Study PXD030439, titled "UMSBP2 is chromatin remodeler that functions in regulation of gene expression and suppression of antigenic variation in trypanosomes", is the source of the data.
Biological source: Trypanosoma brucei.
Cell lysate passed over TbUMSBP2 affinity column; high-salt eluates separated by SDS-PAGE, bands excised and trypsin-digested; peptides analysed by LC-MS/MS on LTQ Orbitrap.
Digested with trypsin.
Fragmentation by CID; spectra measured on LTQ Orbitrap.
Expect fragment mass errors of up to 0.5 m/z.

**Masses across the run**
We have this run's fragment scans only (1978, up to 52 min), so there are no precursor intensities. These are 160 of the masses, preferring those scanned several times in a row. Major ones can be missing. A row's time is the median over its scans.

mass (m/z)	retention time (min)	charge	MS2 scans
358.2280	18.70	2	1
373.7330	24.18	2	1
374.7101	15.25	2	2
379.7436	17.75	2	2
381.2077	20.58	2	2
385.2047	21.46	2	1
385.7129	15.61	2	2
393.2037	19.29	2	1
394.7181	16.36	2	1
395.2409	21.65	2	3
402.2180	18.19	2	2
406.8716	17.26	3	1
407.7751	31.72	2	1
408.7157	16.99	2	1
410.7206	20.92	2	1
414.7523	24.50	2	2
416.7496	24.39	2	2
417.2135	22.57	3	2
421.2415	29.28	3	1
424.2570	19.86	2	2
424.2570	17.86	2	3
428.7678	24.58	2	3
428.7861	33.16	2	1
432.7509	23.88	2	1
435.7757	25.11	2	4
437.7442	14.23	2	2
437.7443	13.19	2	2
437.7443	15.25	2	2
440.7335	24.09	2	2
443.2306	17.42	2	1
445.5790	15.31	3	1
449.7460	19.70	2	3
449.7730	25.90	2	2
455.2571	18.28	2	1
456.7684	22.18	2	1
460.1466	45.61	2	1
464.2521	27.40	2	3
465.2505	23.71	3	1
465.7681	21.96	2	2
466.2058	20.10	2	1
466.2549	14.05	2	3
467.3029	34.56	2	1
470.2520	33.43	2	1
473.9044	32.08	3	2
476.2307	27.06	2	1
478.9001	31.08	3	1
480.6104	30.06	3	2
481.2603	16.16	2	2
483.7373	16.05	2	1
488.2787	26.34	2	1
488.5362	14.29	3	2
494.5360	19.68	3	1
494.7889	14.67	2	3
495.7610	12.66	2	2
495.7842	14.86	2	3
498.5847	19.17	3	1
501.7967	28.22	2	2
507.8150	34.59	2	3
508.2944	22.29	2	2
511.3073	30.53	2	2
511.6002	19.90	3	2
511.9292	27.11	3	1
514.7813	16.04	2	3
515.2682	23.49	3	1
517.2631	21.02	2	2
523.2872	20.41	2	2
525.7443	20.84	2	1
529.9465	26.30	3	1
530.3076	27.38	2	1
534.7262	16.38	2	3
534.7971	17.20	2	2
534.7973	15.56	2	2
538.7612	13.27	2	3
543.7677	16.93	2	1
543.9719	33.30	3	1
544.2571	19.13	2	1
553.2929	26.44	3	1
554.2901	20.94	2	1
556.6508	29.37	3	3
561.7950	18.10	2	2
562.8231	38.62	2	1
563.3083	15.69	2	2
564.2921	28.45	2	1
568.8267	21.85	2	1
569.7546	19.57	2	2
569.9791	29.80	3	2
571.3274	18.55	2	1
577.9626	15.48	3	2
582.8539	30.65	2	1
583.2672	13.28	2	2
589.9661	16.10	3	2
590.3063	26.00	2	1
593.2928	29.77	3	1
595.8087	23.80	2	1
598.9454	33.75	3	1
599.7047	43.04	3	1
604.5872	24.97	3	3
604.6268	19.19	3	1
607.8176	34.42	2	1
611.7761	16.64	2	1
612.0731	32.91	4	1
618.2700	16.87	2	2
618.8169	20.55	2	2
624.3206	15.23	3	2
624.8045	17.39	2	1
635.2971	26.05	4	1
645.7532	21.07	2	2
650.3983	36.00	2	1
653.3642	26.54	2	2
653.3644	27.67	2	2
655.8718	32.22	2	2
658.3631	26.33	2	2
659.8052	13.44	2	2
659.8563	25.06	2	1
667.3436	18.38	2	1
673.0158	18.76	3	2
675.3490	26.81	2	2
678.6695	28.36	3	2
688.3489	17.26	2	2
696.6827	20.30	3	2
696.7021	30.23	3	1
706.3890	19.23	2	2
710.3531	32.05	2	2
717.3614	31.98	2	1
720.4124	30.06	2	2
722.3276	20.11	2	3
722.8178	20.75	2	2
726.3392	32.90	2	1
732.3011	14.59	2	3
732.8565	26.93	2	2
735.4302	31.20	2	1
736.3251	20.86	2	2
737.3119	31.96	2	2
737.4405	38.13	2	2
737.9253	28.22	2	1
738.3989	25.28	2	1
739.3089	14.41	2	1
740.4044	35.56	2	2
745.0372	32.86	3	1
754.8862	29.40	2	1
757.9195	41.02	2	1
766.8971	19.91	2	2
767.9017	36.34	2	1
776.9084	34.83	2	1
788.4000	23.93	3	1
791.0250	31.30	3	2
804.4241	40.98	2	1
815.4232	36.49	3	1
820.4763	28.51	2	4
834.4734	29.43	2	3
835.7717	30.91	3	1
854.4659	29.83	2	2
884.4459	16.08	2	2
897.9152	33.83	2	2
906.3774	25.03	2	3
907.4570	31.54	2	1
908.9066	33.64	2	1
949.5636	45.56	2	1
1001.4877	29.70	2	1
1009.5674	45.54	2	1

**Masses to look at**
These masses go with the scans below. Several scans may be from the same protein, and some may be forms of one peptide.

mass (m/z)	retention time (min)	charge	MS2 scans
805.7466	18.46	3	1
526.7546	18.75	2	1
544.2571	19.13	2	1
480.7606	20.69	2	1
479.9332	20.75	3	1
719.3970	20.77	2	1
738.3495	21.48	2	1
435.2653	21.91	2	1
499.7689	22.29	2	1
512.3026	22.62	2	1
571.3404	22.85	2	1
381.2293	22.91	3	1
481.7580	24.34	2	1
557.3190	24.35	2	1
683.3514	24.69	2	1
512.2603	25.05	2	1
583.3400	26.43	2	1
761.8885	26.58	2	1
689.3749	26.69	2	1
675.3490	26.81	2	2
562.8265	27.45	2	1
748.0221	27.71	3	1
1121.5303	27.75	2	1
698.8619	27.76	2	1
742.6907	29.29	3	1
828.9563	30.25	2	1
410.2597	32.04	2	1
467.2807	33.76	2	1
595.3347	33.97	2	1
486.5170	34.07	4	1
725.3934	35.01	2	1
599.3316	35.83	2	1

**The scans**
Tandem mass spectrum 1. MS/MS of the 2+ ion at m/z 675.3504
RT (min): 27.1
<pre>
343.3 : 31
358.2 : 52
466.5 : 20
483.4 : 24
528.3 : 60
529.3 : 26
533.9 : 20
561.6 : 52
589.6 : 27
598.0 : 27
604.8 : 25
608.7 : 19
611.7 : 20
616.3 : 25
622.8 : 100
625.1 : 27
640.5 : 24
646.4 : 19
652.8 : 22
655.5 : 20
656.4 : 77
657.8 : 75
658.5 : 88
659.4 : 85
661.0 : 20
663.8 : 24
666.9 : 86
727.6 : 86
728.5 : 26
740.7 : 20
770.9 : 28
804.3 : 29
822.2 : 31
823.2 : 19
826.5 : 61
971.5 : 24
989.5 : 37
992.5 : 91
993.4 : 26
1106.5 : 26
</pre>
Peptide: C(+57.02)SLYVAGAGINPK
Probability correct: 99%
Source protein: Malic enzyme (Tb11.02.3120, Q385M4)
Peak assignments: 992.5 [b10], 727.6 [y8], 656.4 [y7], 826.5 [y9], 528.3 [y5], 358.2 [y3], 989.5 [y10], 822.2 [b8], 804.3 [b8-H2O], 1106.5 [b11], 529.3 [y5 M+1], 728.5 [y8 M+1], 993.4 [b10 M+1], 971.5 [y10-H2O], 823.2 [b8 M+1]

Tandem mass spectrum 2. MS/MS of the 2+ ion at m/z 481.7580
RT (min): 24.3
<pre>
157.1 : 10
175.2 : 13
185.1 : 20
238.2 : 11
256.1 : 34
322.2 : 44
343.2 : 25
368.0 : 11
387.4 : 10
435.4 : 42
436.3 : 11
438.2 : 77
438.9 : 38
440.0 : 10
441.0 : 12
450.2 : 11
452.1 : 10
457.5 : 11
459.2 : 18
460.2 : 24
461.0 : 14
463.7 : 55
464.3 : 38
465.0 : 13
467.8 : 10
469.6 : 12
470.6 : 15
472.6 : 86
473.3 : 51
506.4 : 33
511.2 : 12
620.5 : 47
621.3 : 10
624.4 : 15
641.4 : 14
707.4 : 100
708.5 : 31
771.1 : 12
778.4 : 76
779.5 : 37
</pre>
Peptide: SPASNAIFR
Probability correct: 99%
Source protein: aspartate--tRNA ligase (Tb06.28P18.1030, Q585M3)
Peak assignments: 707.4 [y6], 472.6 [parent-H2O²⁺], 438.2 [y8²⁺], 778.4 [y7], 620.5 [y5], 322.2 [y2], 435.4 [y3], 779.5 [y7 M+1], 256.1 [b3], 506.4 [y4], 708.5 [y6 M+1], 343.2 [b4], 185.1 [b2], 624.4 [b7-NH3], 641.4 [b7], 175.2 [y1], 511.2 [b6-NH3], 436.3 [y3 M+1], 238.2 [b3-H2O], 157.1 [a2 or y1-H2O], 621.3 [y5 M+1]

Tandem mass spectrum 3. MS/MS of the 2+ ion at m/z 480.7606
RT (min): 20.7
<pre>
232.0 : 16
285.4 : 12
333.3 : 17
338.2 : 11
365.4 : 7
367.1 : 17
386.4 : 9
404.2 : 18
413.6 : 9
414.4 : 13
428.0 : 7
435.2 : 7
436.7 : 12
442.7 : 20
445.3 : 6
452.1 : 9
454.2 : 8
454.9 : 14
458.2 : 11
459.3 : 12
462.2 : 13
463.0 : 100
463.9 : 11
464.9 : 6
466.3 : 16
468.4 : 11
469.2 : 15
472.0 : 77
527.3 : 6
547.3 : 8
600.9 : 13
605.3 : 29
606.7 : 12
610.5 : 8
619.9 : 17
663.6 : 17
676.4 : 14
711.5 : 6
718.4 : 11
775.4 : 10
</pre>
Peptide: ELLSNATGR
Probability correct: 90%
Source protein: NADPH--hemoprotein reductase (Tb11.02.5420, Q384R3)
Peak assignments: 472.0 [parent-H2O²⁺], 605.3 [y6], 404.2 [y4], 333.3 [y3], 232.0 [y2], 718.4 [y7], 338.2 [b3-H2O], 711.5 [b7-H2O]

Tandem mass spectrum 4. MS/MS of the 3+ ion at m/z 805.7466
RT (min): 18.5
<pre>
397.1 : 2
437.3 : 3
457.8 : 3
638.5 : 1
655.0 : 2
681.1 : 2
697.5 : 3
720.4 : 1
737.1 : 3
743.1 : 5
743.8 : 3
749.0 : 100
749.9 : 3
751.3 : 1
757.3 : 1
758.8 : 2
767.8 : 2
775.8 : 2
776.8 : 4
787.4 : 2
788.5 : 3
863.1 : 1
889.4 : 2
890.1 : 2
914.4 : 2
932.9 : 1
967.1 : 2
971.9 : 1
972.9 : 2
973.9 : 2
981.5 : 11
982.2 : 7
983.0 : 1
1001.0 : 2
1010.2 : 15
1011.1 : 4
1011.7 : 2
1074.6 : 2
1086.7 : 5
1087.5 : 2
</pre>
Peptide: unknown

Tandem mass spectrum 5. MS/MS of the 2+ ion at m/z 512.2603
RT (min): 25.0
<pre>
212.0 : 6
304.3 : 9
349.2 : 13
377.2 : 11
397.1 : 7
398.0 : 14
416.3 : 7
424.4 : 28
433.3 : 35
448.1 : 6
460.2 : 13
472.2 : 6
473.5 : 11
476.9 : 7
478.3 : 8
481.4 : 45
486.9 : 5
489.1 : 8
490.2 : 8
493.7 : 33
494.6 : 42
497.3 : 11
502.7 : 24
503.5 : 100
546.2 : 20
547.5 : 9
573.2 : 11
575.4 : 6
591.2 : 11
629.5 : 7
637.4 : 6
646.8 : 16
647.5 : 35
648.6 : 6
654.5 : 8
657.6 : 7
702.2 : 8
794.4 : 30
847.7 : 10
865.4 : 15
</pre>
Peptide: GTAFTIEER
Probability correct: 99%
Source protein: Malic enzyme (Tb11.02.3120, Q385M4)
Peak assignments: 503.5 [parent-H2O²⁺], 647.5 [y5], 433.3 [y3], 794.4 [y6], 424.4 [y7-H2O²⁺], 546.2 [y4], 865.4 [y7], 398.0 [y6²⁺], 460.2 [b5-H2O], 377.2 [b4], 573.2 [b6-H2O], 591.2 [b6], 304.3 [y2], 478.3 [b5], 702.2 [b7-H2O], 416.3 [y3-NH3], 212.0 [b3-H2O], 648.6 [y5 M+1]

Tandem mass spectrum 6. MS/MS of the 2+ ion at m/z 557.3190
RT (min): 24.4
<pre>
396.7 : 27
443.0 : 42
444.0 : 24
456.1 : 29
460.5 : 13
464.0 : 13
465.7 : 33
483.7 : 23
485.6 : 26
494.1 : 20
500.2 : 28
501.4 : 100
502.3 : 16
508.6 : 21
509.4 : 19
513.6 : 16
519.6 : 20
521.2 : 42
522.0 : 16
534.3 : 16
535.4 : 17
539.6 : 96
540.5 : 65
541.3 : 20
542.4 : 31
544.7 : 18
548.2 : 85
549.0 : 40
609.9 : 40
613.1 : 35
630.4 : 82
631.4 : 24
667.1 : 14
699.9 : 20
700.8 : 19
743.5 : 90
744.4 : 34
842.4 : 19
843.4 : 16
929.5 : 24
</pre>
Peptide: LASVLEPTQR
Probability correct: 99%
Source protein: NADPH--hemoprotein reductase (Tb11.02.5420, Q384R3)
Peak assignments: 501.4 [y4], 743.5 [y6], 548.2 [parent-H2O²⁺], 630.4 [y5], 744.4 [y6 M+1], 465.7 [y8²⁺], 929.5 [y8], 631.4 [y5 M+1], 842.4 [y7], 502.3 [y4 M+1]

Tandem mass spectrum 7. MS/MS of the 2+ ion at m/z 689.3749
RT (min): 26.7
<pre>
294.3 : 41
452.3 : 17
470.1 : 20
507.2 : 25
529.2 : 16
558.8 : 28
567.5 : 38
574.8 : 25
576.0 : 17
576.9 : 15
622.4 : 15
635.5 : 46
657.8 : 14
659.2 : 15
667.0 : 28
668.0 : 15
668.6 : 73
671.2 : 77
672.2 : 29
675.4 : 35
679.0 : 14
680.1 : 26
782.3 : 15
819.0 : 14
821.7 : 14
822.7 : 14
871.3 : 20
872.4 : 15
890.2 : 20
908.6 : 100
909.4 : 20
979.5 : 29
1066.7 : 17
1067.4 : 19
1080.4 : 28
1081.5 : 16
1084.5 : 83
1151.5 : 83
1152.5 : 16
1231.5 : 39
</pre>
Peptide: IIATASEGGANVFK
Probability correct: 99%
Source protein: aspartate--tRNA ligase (Tb06.28P18.1030, Q585M3)
Peak assignments: 908.6 [y9], 1084.5 [b12], 1151.5 [y12], 635.5 [y6], 294.3 [y2], 1231.5 [b13], 979.5 [y10], 1080.4 [y11], 507.2 [y4], 470.1 [b5], 909.4 [y9 M+1], 871.3 [b10], 1067.4 [b12-NH3], 452.3 [b5-H2O], 529.2 [a6], 1152.5 [y12 M+1], 1081.5 [y11 M+1], 782.3 [b9-H2O]

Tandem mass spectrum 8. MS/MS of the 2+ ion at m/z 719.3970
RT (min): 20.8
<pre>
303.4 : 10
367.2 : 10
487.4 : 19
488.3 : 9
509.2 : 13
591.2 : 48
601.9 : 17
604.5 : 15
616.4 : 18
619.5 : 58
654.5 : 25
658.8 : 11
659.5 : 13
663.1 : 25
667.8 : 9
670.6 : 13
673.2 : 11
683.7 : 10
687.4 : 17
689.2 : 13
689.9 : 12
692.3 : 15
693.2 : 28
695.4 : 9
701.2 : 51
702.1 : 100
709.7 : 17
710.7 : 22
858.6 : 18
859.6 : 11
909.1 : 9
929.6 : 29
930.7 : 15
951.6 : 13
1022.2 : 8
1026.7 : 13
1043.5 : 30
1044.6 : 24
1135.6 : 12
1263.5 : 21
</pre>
Peptide: LSGHNAELEAIKR
Probability correct: 99%
Source protein: aspartate--tRNA ligase (Tb06.28P18.1030, Q585M3)
Peak assignments: 619.5 [y11²⁺], 591.2 [y10²⁺], 1043.5 [y9], 929.6 [y8], 663.1 [y12²⁺], 1044.6 [y9 M+1], 710.7 [parent-H2O²⁺], 1263.5 [b12], 487.4 [y4], 858.6 [y7], 616.4 [y5], 930.7 [y8 M+1], 692.3 [b7-NH3], 951.6 [b9], 509.2 [b5], 1135.6 [b11], 859.6 [y7 M+1], 367.2 [a4], 303.4 [y2]

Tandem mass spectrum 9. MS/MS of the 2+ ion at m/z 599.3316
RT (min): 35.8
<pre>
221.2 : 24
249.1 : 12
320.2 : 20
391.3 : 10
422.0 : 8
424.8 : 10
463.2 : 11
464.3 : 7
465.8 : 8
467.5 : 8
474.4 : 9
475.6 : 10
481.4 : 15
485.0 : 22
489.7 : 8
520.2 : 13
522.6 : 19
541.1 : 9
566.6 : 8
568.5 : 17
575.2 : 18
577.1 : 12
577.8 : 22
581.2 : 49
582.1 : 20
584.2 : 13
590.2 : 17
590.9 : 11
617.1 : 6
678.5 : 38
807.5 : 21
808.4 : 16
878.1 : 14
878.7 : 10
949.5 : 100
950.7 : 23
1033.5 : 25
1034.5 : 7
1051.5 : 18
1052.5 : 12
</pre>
Peptide: TFAAEGFTLIK
Probability correct: 99%
Source protein: Uncharacterized protein (Tb10.70.5900, Q38C50)
Peak assignments: 949.5 [y9], 678.5 [y6], 1033.5 [b10-H2O], 221.2 [a2], 950.7 [y9 M+1], 807.5 [y7], 320.2 [b3], 1051.5 [b10], 590.2 [parent-H2O²⁺], 520.2 [b5], 577.1 [b6], 1052.5 [b10 M+1], 249.1 [b2], 475.6 [y9²⁺], 391.3 [b4], 474.4 [y4]

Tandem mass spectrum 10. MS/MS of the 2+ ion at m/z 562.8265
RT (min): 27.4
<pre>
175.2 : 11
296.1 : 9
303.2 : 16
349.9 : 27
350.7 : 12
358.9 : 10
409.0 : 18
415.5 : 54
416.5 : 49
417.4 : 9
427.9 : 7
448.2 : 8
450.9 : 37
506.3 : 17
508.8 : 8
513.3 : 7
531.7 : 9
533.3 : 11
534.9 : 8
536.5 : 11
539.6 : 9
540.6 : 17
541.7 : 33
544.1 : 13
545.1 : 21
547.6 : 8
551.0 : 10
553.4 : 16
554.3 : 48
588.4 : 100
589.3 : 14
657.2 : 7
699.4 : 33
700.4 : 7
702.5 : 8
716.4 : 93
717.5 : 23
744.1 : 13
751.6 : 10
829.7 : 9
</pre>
Peptide: (-17.03)-QIALQGDLKR
Probability correct: 99%
Source protein: aspartate--tRNA ligase (Tb06.28P18.1030, Q585M3)
Peak assignments: 588.4 [y5], 716.4 [y6], 415.5 [y7²⁺], 450.9 [y8²⁺], 699.4 [y6-NH3], 717.5 [y6 M+1], 303.2 [y2], 589.3 [y5 M+1], 175.2 [y1], 358.9 [y6²⁺], 296.1 [b3], 700.4 [y6-NH3 M+1], 513.3 [y4-H2O]

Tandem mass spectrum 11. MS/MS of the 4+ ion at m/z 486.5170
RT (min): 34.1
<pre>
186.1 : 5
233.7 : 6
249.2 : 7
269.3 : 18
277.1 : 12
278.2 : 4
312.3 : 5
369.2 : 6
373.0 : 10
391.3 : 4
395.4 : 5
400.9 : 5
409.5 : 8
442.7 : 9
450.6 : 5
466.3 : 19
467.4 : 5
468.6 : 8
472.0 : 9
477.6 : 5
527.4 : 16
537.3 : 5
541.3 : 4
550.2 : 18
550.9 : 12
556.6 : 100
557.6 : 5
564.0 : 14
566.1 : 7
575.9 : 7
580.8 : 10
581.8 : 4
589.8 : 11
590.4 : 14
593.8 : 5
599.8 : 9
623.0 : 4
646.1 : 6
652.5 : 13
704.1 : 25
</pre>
Peptide: no confident match

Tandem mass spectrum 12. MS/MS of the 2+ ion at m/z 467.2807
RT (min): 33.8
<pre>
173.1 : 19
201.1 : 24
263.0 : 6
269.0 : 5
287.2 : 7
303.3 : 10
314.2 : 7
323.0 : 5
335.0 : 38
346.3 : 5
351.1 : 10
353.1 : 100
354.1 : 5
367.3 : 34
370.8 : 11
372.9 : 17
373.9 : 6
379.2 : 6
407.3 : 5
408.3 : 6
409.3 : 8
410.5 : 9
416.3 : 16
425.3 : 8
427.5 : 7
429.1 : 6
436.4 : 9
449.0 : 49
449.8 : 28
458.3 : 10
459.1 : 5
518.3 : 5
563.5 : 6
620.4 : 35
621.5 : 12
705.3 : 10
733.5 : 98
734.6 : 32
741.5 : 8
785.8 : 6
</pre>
Peptide: TVLGFLQR
Probability correct: 99%
Source protein: NADPH--hemoprotein reductase (Tb11.02.5420, Q384R3)
Peak assignments: 353.1 [b4-H2O], 733.5 [y6], 620.4 [y5], 367.3 [y6²⁺], 734.6 [y6 M+1], 201.1 [b2], 173.1 [a2], 416.3 [y3], 621.5 [y5 M+1], 458.3 [parent-H2O²⁺], 303.3 [y2], 741.5 [b7-H2O], 314.2 [b3], 563.5 [y4], 354.1 [b4-H2O M+1], 518.3 [b5]

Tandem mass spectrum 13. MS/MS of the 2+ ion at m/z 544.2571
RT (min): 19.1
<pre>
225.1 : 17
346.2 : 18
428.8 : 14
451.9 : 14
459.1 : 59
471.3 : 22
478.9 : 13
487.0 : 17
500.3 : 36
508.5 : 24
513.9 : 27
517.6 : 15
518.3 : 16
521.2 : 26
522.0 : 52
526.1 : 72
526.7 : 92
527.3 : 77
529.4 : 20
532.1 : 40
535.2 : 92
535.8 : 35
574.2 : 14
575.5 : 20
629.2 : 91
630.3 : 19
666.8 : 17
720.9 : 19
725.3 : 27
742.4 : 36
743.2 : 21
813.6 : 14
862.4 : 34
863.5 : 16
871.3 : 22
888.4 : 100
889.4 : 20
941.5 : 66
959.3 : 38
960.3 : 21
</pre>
Peptide: no confident match

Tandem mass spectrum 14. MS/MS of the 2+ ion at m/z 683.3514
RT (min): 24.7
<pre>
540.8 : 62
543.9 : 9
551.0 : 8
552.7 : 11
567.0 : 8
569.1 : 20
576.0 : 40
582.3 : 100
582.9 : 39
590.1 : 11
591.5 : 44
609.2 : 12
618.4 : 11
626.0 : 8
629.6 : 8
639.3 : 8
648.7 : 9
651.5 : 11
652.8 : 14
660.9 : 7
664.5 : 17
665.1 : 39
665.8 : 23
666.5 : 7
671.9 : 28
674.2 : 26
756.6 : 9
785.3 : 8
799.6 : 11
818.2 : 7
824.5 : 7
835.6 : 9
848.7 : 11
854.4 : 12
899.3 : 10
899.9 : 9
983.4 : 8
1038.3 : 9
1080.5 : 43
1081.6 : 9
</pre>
Peptide: no confident match

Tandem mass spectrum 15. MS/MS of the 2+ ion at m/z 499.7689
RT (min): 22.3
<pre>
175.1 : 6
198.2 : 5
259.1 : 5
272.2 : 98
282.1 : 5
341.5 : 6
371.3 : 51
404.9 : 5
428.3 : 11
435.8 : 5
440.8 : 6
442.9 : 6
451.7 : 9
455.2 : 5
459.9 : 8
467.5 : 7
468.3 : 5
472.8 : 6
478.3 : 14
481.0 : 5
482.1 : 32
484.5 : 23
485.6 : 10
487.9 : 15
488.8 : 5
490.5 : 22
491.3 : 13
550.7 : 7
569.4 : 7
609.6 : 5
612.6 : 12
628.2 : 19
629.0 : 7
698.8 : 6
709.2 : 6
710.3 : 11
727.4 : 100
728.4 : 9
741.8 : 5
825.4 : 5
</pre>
Peptide: YHRGNVPR
Probability correct: 75%
Source protein: FAD-binding domain-containing protein (Tb08.10K10.850, Q57YQ3), if the peptide is right
Peak assignments: 727.4 [b6], 272.2 [y2], 371.3 [y3], 628.2 [b5], 710.3 [b6-NH3], 728.4 [b6 M+1], 175.1 [y1]

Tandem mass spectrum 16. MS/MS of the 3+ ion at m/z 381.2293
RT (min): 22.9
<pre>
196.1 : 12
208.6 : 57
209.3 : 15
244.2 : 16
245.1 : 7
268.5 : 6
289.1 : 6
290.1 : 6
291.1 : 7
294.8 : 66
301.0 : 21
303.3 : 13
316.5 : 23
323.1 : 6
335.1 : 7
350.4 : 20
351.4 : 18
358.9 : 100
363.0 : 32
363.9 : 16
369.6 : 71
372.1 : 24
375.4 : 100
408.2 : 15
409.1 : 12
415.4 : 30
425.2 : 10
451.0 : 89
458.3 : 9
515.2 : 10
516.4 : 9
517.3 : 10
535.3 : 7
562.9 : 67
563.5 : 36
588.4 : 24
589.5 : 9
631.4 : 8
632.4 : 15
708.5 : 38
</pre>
Compared with scan 10, the neutral mass is about 17.03 Da heavier. Recurring here: scan 10's y2, y5, y6²⁺, y7²⁺ and y8²⁺.
Peptide: QIALQGDLKR
Probability correct: 95%
Source protein: aspartate--tRNA ligase (Tb06.28P18.1030, Q585M3)
Peak assignments: 375.4 [parent-H2O³⁺], 358.9 [y6²⁺], 451.0 [y8²⁺], 294.8 [y5²⁺], 208.6 [y3²⁺], 415.4 [y7²⁺], 588.4 [y5], 301.0 [y8³⁺], 408.2 [b4-H2O], 303.3 [y2], 589.5 [y5 M+1]

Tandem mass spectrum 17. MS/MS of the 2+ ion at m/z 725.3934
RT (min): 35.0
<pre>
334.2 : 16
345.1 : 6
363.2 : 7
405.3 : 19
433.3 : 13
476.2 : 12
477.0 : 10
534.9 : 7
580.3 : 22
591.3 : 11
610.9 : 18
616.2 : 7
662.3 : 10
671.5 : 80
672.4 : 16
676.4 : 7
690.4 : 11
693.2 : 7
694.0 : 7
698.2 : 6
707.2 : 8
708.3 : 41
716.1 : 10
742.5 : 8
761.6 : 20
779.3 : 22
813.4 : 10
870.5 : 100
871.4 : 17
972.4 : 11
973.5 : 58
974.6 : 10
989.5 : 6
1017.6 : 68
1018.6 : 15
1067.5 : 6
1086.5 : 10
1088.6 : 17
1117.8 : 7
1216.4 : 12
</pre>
Peptide: FADVFGAAPLVQSK
Probability correct: 99%
Source protein: aspartate--tRNA ligase (Tb06.28P18.1030, Q585M3)
Peak assignments: 870.5 [y9], 671.5 [y6], 1017.6 [y10], 708.3 [b7], 779.3 [b8], 580.3 [b5], 871.4 [y9 M+1], 1088.6 [b11], 672.4 [y6 M+1], 334.2 [b3], 1018.6 [y10 M+1], 433.3 [b4], 690.4 [b7-H2O], 813.4 [y8], 742.5 [y7], 345.1 [y3-NH3], 989.5 [b10]

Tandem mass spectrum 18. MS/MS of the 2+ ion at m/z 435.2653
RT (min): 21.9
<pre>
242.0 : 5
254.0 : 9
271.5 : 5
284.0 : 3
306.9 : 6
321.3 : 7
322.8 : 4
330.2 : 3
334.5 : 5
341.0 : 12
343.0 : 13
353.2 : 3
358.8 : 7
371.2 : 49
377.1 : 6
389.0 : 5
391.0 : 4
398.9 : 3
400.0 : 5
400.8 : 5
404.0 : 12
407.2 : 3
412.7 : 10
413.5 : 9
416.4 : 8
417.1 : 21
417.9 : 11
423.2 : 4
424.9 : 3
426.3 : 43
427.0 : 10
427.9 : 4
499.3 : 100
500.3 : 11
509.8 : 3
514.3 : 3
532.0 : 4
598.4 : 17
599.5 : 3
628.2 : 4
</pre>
Peptide: AVAEKVPR
Probability correct: 60%
Alternative assignments: GTLVPVQR (5%)
Another sequence also explains some of the peaks.
Source protein: SNF2 DNA repair protein, putative (Tb11.02.5060, Q384V0), if the peptide is right
Peak assignments under the best match: 499.3 [y4], 371.2 [y3 or b4], 426.3 [parent-H2O²⁺], 598.4 [b6], 500.3 [y4 M+1], 599.5 [b6 M+1]

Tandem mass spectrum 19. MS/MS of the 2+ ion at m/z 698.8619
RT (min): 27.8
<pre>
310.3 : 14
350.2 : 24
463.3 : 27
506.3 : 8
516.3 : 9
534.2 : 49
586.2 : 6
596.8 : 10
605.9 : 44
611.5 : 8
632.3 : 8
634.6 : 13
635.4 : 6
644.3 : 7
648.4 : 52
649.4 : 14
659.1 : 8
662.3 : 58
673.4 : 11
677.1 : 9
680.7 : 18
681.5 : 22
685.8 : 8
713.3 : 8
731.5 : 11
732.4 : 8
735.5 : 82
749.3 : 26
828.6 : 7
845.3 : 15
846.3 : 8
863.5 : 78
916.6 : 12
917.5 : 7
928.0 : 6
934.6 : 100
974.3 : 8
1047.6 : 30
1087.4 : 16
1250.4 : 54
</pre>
Peptide: DAYLAQSPQLYK
Probability correct: 99%
Source protein: aspartate--tRNA ligase (Tb06.28P18.1030, Q585M3)
Peak assignments: 934.6 [y8], 735.5 [y6], 863.5 [y7], 662.3 [b6], 1250.4 [b11], 648.4 [y5], 534.2 [b5], 605.9 [y10²⁺], 1047.6 [y9], 463.3 [b4], 749.3 [b7], 350.2 [b3], 310.3 [y2], 649.4 [y5 M+1], 916.6 [y8-H2O], 731.5 [b7-H2O], 516.3 [b5-H2O], 974.3 [b9], 632.3 [y11-H2O²⁺], 506.3 [a5], 644.3 [b6-H2O], 828.6 [b8-H2O]

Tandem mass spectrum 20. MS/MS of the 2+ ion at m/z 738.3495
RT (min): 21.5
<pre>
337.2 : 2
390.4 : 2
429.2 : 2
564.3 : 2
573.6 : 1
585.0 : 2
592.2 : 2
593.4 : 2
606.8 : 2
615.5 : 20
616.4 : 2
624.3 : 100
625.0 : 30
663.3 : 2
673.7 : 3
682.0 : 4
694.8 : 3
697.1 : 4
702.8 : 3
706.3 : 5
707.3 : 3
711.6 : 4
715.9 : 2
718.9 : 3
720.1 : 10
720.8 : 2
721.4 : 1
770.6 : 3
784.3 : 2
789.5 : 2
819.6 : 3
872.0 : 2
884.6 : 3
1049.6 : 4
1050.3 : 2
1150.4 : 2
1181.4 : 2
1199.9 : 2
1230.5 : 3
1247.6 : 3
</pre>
Peptide: LDPTDDINTTNEK
Probability correct: 99%
Source protein: aspartate--tRNA ligase (Tb06.28P18.1030, Q585M3)
Peak assignments: 624.3 [y11²⁺], 615.5 [y11-H2O²⁺], 706.3 [y6], 1049.6 [y9], 682.0 [y12²⁺], 819.6 [y7], 770.6 [b7], 707.3 [y6 M+1], 1247.6 [y11], 1230.5 [y11-NH3], 884.6 [b8], 592.2 [y5]

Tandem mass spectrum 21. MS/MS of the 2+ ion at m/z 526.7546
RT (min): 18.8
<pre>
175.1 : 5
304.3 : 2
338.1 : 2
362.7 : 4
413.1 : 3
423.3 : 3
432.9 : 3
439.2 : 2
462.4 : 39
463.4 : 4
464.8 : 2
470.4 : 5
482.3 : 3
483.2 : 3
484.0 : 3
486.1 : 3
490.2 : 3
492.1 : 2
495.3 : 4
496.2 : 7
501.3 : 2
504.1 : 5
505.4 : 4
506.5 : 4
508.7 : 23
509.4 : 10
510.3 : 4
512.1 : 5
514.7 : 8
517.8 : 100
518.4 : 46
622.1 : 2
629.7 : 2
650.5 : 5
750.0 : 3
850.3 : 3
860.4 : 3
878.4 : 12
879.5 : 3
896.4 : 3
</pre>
Peptide: unknown

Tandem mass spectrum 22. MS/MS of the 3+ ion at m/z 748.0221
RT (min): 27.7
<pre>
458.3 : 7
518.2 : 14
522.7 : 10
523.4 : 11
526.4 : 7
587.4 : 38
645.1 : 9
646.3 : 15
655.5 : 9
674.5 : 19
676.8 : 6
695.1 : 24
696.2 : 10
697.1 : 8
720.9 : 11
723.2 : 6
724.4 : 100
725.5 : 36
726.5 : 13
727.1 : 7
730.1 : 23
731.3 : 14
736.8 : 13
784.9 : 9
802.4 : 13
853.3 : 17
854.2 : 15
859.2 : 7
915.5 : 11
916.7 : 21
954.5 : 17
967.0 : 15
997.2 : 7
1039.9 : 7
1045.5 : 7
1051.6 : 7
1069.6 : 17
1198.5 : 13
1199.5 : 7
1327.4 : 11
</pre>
Peptide: M(+15.99)KELGVGAIEEDTEPTDTYK
Probability correct: 99%
Source protein: aspartate--tRNA ligase (Tb06.28P18.1030, Q585M3)
Peak assignments: 724.4 [y6], 587.4 [b11²⁺], 725.5 [y6 M+1], 916.7 [b17²⁺], 674.5 [b6], 853.3 [y7], 1069.6 [y9], 954.5 [y8], 967.0 [b18²⁺], 646.3 [a6], 518.2 [b4], 1198.5 [y10], 802.4 [b8], 720.9 [y12²⁺], 915.5 [b9], 1327.4 [y11], 522.7 [b10²⁺], 655.5 [y11-H2O²⁺], 645.1 [b12²⁺], 784.9 [y14²⁺], 859.2 [b16²⁺], 458.3 [b9²⁺], 526.4 [y4], 1051.6 [y9-H2O], 1199.5 [y10 M+1]

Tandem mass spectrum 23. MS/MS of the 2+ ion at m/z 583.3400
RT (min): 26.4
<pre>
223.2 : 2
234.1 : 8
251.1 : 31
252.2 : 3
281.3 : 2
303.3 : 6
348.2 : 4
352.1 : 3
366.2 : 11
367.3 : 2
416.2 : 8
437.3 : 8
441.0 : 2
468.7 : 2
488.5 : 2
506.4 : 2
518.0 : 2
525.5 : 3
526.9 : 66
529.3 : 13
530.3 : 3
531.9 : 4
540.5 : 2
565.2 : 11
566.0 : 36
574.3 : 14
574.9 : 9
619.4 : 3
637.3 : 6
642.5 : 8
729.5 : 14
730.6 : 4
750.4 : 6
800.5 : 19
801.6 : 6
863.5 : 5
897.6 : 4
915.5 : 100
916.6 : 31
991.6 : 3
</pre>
Peptide: IHDASLLLQR
Probability correct: 99%
Source protein: aspartate--tRNA ligase (Tb06.28P18.1030, Q585M3)
Peak assignments: 915.5 [y8], 526.9 [y9²⁺], 251.1 [b2], 916.6 [y8 M+1], 800.5 [y7], 729.5 [y6], 574.3 [parent-H2O²⁺], 529.3 [y4], 366.2 [b3], 416.2 [y3], 437.3 [b4], 642.5 [y5], 234.1 [b2-NH3], 750.4 [b7], 801.6 [y7 M+1], 637.3 [b6], 303.3 [y2], 863.5 [b8], 730.6 [y6 M+1], 348.2 [b3-H2O], 897.6 [y8-H2O], 991.6 [b9], 619.4 [b6-H2O], 530.3 [y4 M+1], 506.4 [b5-H2O], 367.3 [b3 M+1], 223.2 [a2]

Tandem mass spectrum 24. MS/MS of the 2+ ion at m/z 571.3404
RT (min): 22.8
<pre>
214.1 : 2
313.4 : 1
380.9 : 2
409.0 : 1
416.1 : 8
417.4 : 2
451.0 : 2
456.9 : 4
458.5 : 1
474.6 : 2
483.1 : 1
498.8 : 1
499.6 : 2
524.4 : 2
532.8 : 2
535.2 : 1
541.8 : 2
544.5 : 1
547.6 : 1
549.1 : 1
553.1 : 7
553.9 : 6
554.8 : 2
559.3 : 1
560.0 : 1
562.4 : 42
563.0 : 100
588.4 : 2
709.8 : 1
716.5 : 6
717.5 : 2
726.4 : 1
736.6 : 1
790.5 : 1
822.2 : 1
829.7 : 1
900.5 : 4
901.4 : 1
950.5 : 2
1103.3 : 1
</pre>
Peptide: QIALQGDLKR
Probability correct: 70%
Source protein: aspartate--tRNA ligase (Tb06.28P18.1030, Q585M3), if the peptide is right
Peak assignments: 562.4 [parent-H2O²⁺], 416.1 [y3], 716.5 [y6], 900.5 [y8], 717.5 [y6 M+1], 901.4 [y8 M+1]

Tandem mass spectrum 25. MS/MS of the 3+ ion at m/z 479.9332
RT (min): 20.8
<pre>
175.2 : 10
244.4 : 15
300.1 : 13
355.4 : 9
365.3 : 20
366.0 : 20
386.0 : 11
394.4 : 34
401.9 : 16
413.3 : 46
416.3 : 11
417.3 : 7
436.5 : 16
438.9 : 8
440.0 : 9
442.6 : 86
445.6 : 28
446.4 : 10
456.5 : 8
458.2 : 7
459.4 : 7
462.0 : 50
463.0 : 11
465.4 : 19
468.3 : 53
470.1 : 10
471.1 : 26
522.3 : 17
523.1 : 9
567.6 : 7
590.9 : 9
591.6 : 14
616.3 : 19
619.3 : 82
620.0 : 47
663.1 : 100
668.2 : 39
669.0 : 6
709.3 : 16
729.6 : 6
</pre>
Same neutral mass as scan 8, in a different charge state and at about the same time. Recurring here: that scan's y5, y10²⁺, y11²⁺ and y12²⁺.
Peptide: LSGHNAELEAIKR
Probability correct: 99%
Source protein: aspartate--tRNA ligase (Tb06.28P18.1030, Q585M3)
Peak assignments: 663.1 [y12²⁺], 442.6 [y12³⁺], 619.3 [y11²⁺], 413.3 [y11³⁺], 394.4 [y10³⁺], 365.3 [y6²⁺], 616.3 [y5], 465.4 [y8²⁺], 522.3 [y9²⁺], 709.3 [b7], 244.4 [y4²⁺], 416.3 [y3], 175.2 [y1], 355.4 [b7²⁺], 590.9 [y10²⁺], 456.5 [y8-H2O²⁺], 729.6 [y6]

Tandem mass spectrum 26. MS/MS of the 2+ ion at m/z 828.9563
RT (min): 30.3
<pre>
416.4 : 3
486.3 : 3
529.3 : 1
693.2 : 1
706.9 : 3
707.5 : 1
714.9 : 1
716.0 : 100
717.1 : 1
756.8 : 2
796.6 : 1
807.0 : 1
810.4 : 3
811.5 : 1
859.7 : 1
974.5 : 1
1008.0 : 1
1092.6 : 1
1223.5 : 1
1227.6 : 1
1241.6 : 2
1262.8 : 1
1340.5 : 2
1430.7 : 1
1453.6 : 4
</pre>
Peptide: ILPAC(+57.02)QDTGTAIVLGK
Probability correct: 99%
Source protein: fumarate hydratase (Tb03.26J7.860, Q580J2)
Peak assignments: 716.0 [y14²⁺], 1453.6 [b14], 706.9 [y14-H2O²⁺], 416.4 [y4], 1241.6 [b12], 529.3 [y5]

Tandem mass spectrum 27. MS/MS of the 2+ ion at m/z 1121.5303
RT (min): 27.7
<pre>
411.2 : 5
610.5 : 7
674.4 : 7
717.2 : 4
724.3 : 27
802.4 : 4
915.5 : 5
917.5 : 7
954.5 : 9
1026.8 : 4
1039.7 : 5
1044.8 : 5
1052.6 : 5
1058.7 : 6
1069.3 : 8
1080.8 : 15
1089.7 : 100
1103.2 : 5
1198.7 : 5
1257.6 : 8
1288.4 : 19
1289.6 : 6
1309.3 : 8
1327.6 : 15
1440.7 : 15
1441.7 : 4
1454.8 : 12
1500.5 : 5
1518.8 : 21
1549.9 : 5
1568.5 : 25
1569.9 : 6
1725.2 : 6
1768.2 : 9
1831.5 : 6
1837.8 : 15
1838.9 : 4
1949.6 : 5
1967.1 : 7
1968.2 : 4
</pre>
The same neutral mass as scan 22, in a different charge state and at about the same time. Shared peaks include scan 22's b6, b8, b9, y6, y8, y9, y10 and y11.
Peptide: M(+15.99)KELGVGAIEEDTEPTDTYK
Probability correct: 99%
Source protein: aspartate--tRNA ligase (Tb06.28P18.1030, Q585M3)
Peak assignments: 724.3 [y6], 1568.5 [y14], 1518.8 [b14], 1288.4 [b12], 1440.7 [y12], 1327.6 [y11], 1837.8 [y17], 954.5 [y8], 1069.3 [y9], 1967.1 [y18], 674.4 [b6], 1289.6 [b12 M+1], 1052.6 [y9-NH3], 411.2 [y3], 915.5 [b9], 1198.7 [y10], 1838.9 [y17 M+1], 802.4 [b8], 1968.2 [y18 M+1], 1441.7 [y12 M+1]

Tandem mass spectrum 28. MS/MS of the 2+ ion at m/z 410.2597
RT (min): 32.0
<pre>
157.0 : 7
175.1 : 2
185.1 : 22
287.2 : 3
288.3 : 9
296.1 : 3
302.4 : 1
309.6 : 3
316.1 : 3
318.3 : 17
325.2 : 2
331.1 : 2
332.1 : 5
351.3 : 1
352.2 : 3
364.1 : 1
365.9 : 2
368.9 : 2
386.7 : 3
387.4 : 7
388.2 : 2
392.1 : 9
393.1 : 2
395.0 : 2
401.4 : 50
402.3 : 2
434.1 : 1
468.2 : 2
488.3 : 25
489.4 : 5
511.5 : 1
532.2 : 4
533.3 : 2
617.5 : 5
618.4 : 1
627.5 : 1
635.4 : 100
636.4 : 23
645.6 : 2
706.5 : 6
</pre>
Peptide: LAFTVLR
Probability correct: 99%
Source protein: aspartate--tRNA ligase (Tb06.28P18.1030, Q585M3)
Peak assignments: 635.4 [y5], 401.4 [parent-H2O²⁺], 488.3 [y4], 636.4 [y5 M+1], 185.1 [b2], 318.3 [y5²⁺], 288.3 [y2], 387.4 [y3], 706.5 [y6], 489.4 [y4 M+1], 332.1 [b3], 532.2 [b5], 175.1 [y1], 388.2 [y3 M+1]

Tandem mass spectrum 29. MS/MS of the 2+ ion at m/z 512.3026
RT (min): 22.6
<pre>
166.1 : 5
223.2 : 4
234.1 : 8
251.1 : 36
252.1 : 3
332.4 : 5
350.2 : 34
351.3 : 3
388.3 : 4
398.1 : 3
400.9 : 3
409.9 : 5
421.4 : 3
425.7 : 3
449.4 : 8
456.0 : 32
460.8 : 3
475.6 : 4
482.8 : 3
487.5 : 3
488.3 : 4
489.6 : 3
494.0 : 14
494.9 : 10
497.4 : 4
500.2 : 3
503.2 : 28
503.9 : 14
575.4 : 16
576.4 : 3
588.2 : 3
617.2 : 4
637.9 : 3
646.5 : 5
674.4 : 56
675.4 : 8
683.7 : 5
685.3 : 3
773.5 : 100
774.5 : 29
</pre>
Peptide: IHVVSEALR
Probability correct: 99%
Source protein: aspartate--tRNA ligase (Tb06.28P18.1030, Q585M3)
Peak assignments: 773.5 [y7], 674.4 [y6], 251.1 [b2], 350.2 [b3], 456.0 [y8²⁺], 774.5 [y7 M+1], 503.2 [parent-H2O²⁺], 575.4 [y5], 449.4 [b4], 675.4 [y6 M+1], 332.4 [b3-H2O], 488.3 [y4], 223.2 [a2], 351.3 [b3 M+1], 576.4 [y5 M+1]

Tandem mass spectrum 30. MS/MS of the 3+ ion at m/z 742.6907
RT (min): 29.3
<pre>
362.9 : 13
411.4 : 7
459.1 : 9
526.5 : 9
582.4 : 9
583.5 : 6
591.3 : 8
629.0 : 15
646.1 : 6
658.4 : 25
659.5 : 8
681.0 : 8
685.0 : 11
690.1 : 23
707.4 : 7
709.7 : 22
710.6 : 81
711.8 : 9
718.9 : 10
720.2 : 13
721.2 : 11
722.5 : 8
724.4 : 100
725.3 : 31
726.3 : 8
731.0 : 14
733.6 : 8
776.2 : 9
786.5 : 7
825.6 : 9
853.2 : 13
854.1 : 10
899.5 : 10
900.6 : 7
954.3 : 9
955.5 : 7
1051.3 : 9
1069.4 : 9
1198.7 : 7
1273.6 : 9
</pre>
Relative to scan 22, this peptide measures about 15.99 Da lighter. The peaks in common include that scan's y6, y7, y8, y9 and y10. Moved by the same mass: that scan's b6 to 658.4, b8 to 786.5, b9 to 899.5.
Peptide: MKELGVGAIEEDTEPTDTYK
Probability correct: 99%
Source protein: aspartate--tRNA ligase (Tb06.28P18.1030, Q585M3)
Peak assignments: 724.4 [y6], 725.3 [y6 M+1], 658.4 [b6], 362.9 [y6²⁺], 853.2 [y7], 899.5 [b9], 954.3 [y8], 1069.4 [y9], 1051.3 [y9-H2O], 659.5 [b6 M+1], 707.4 [y6-NH3], 900.6 [b9 M+1], 955.5 [y8 M+1], 786.5 [b8], 1198.7 [y10]

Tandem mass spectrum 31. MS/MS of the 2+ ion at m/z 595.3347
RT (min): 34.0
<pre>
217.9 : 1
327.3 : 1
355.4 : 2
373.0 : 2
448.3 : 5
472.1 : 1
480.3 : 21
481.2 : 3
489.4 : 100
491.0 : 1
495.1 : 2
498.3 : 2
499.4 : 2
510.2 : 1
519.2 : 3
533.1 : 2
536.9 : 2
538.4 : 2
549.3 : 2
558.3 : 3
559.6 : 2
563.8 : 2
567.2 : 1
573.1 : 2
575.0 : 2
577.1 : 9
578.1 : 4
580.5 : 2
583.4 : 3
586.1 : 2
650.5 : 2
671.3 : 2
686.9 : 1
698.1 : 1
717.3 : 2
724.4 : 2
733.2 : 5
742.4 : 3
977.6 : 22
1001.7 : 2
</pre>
Peptide: VLPFTLADASR
Probability correct: 99%
Source protein: aspartate--tRNA ligase (Tb06.28P18.1030, Q585M3)
Peak assignments: 489.4 [y9²⁺], 977.6 [y9], 480.3 [y9-H2O²⁺], 448.3 [y4], 733.2 [y7], 742.4 [b7], 558.3 [b5], 519.2 [y5], 536.9 [y10-H2O²⁺]

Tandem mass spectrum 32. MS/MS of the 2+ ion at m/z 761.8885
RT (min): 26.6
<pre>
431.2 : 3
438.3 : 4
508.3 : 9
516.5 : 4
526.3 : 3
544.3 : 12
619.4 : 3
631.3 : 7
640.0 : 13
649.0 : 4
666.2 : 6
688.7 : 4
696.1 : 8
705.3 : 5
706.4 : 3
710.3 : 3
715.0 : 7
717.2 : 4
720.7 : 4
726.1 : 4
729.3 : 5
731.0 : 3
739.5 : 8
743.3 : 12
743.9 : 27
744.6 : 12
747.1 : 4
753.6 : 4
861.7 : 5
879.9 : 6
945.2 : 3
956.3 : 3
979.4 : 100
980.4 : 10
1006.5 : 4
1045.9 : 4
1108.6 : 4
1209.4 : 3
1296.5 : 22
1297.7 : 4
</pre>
Peptide: LLSTEPESVEAYGK
Probability correct: 99%
Source protein: NADPH--hemoprotein reductase (Tb11.02.5420, Q384R3)
Peak assignments: 979.4 [y9], 1296.5 [y12], 640.0 [y12-H2O²⁺], 544.3 [b5], 980.4 [y9 M+1], 666.2 [y6], 705.3 [y13²⁺], 649.0 [y12²⁺], 1297.7 [y12 M+1], 438.3 [y4], 1108.6 [y10], 526.3 [b5-H2O], 956.3 [b9]

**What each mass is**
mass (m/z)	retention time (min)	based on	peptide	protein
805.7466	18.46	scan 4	unlabelled	-
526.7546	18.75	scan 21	unlabelled	-
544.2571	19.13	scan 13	unlabelled	-
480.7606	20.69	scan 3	ELLSNATGR	NADPH--hemoprotein reductase (Q384R3)
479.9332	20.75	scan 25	LSGHNAELEAIKR	aspartate--tRNA ligase (Q585M3)
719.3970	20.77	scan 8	LSGHNAELEAIKR	aspartate--tRNA ligase (Q585M3)
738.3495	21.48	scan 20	LDPTDDINTTNEK	aspartate--tRNA ligase (Q585M3)
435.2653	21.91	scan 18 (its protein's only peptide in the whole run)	AVAEKVPR (uncertain)	SNF2 DNA repair protein, putative (Q384V0), if the peptide is right (rests on one peptide)
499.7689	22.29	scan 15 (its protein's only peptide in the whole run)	YHRGNVPR (uncertain)	Tb08.10K10.850, if the peptide is right (rests on one peptide)
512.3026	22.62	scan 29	IHVVSEALR	aspartate--tRNA ligase (Q585M3)
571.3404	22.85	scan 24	QIALQGDLKR (uncertain)	aspartate--tRNA ligase (Q585M3), if the peptide is right
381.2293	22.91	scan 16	QIALQGDLKR	aspartate--tRNA ligase (Q585M3)
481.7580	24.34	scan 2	SPASNAIFR	aspartate--tRNA ligase (Q585M3)
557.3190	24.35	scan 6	LASVLEPTQR	NADPH--hemoprotein reductase (Q384R3)
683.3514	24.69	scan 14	unlabelled	-
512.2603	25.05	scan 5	GTAFTIEER	Malic enzyme (Q385M4)
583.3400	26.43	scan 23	IHDASLLLQR	aspartate--tRNA ligase (Q585M3)
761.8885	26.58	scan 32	LLSTEPESVEAYGK	NADPH--hemoprotein reductase (Q384R3)
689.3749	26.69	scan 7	IIATASEGGANVFK	aspartate--tRNA ligase (Q585M3)
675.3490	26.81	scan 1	C(+57.02)SLYVAGAGINPK	Malic enzyme (Q385M4)
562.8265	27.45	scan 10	(-17.03)-QIALQGDLKR	aspartate--tRNA ligase (Q585M3)
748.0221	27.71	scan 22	M(+15.99)KELGVGAIEEDTEPTDTYK	aspartate--tRNA ligase (Q585M3)
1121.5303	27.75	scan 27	M(+15.99)KELGVGAIEEDTEPTDTYK	aspartate--tRNA ligase (Q585M3)
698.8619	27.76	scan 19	DAYLAQSPQLYK	aspartate--tRNA ligase (Q585M3)
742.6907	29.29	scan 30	MKELGVGAIEEDTEPTDTYK	aspartate--tRNA ligase (Q585M3)
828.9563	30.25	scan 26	ILPAC(+57.02)QDTGTAIVLGK	Tb03.26J7.860
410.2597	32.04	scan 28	LAFTVLR	aspartate--tRNA ligase (Q585M3)
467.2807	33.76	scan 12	TVLGFLQR	NADPH--hemoprotein reductase (Q384R3)
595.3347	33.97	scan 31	VLPFTLADASR	aspartate--tRNA ligase (Q585M3)
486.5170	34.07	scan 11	unlabelled	-
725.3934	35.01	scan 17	FADVFGAAPLVQSK	aspartate--tRNA ligase (Q585M3)
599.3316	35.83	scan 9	TFAAEGFTLIK	Uncharacterized protein (Q38C50)

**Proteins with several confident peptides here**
- Scans 1 and 5: 2 peptides of Malic enzyme (Tb11.02.3120, Q385M4). These scans cover residues 25-33 and 172-184 of its 564 residues.
- Scans 2, 7, 8, 10, 16, 17, 19, 20, 22, 23, 25, 27, 28, 29, 30 and 31: 12 peptides of aspartate--tRNA ligase (Tb06.28P18.1030, Q585M3). These scans cover residues 56-69, 106-112, 173-192, 216-224, 250-263, 270-291, 344-356, 372-391, 421-433 and 491-500 of its 560 residues. Scan 24 may belong here too.
- Scans 3, 6, 12 and 32: 4 peptides of NADPH--hemoprotein reductase (Tb11.02.5420, Q384R3). These scans cover residues 237-246, 258-266, 373-386 and 393-400 of its 631 residues.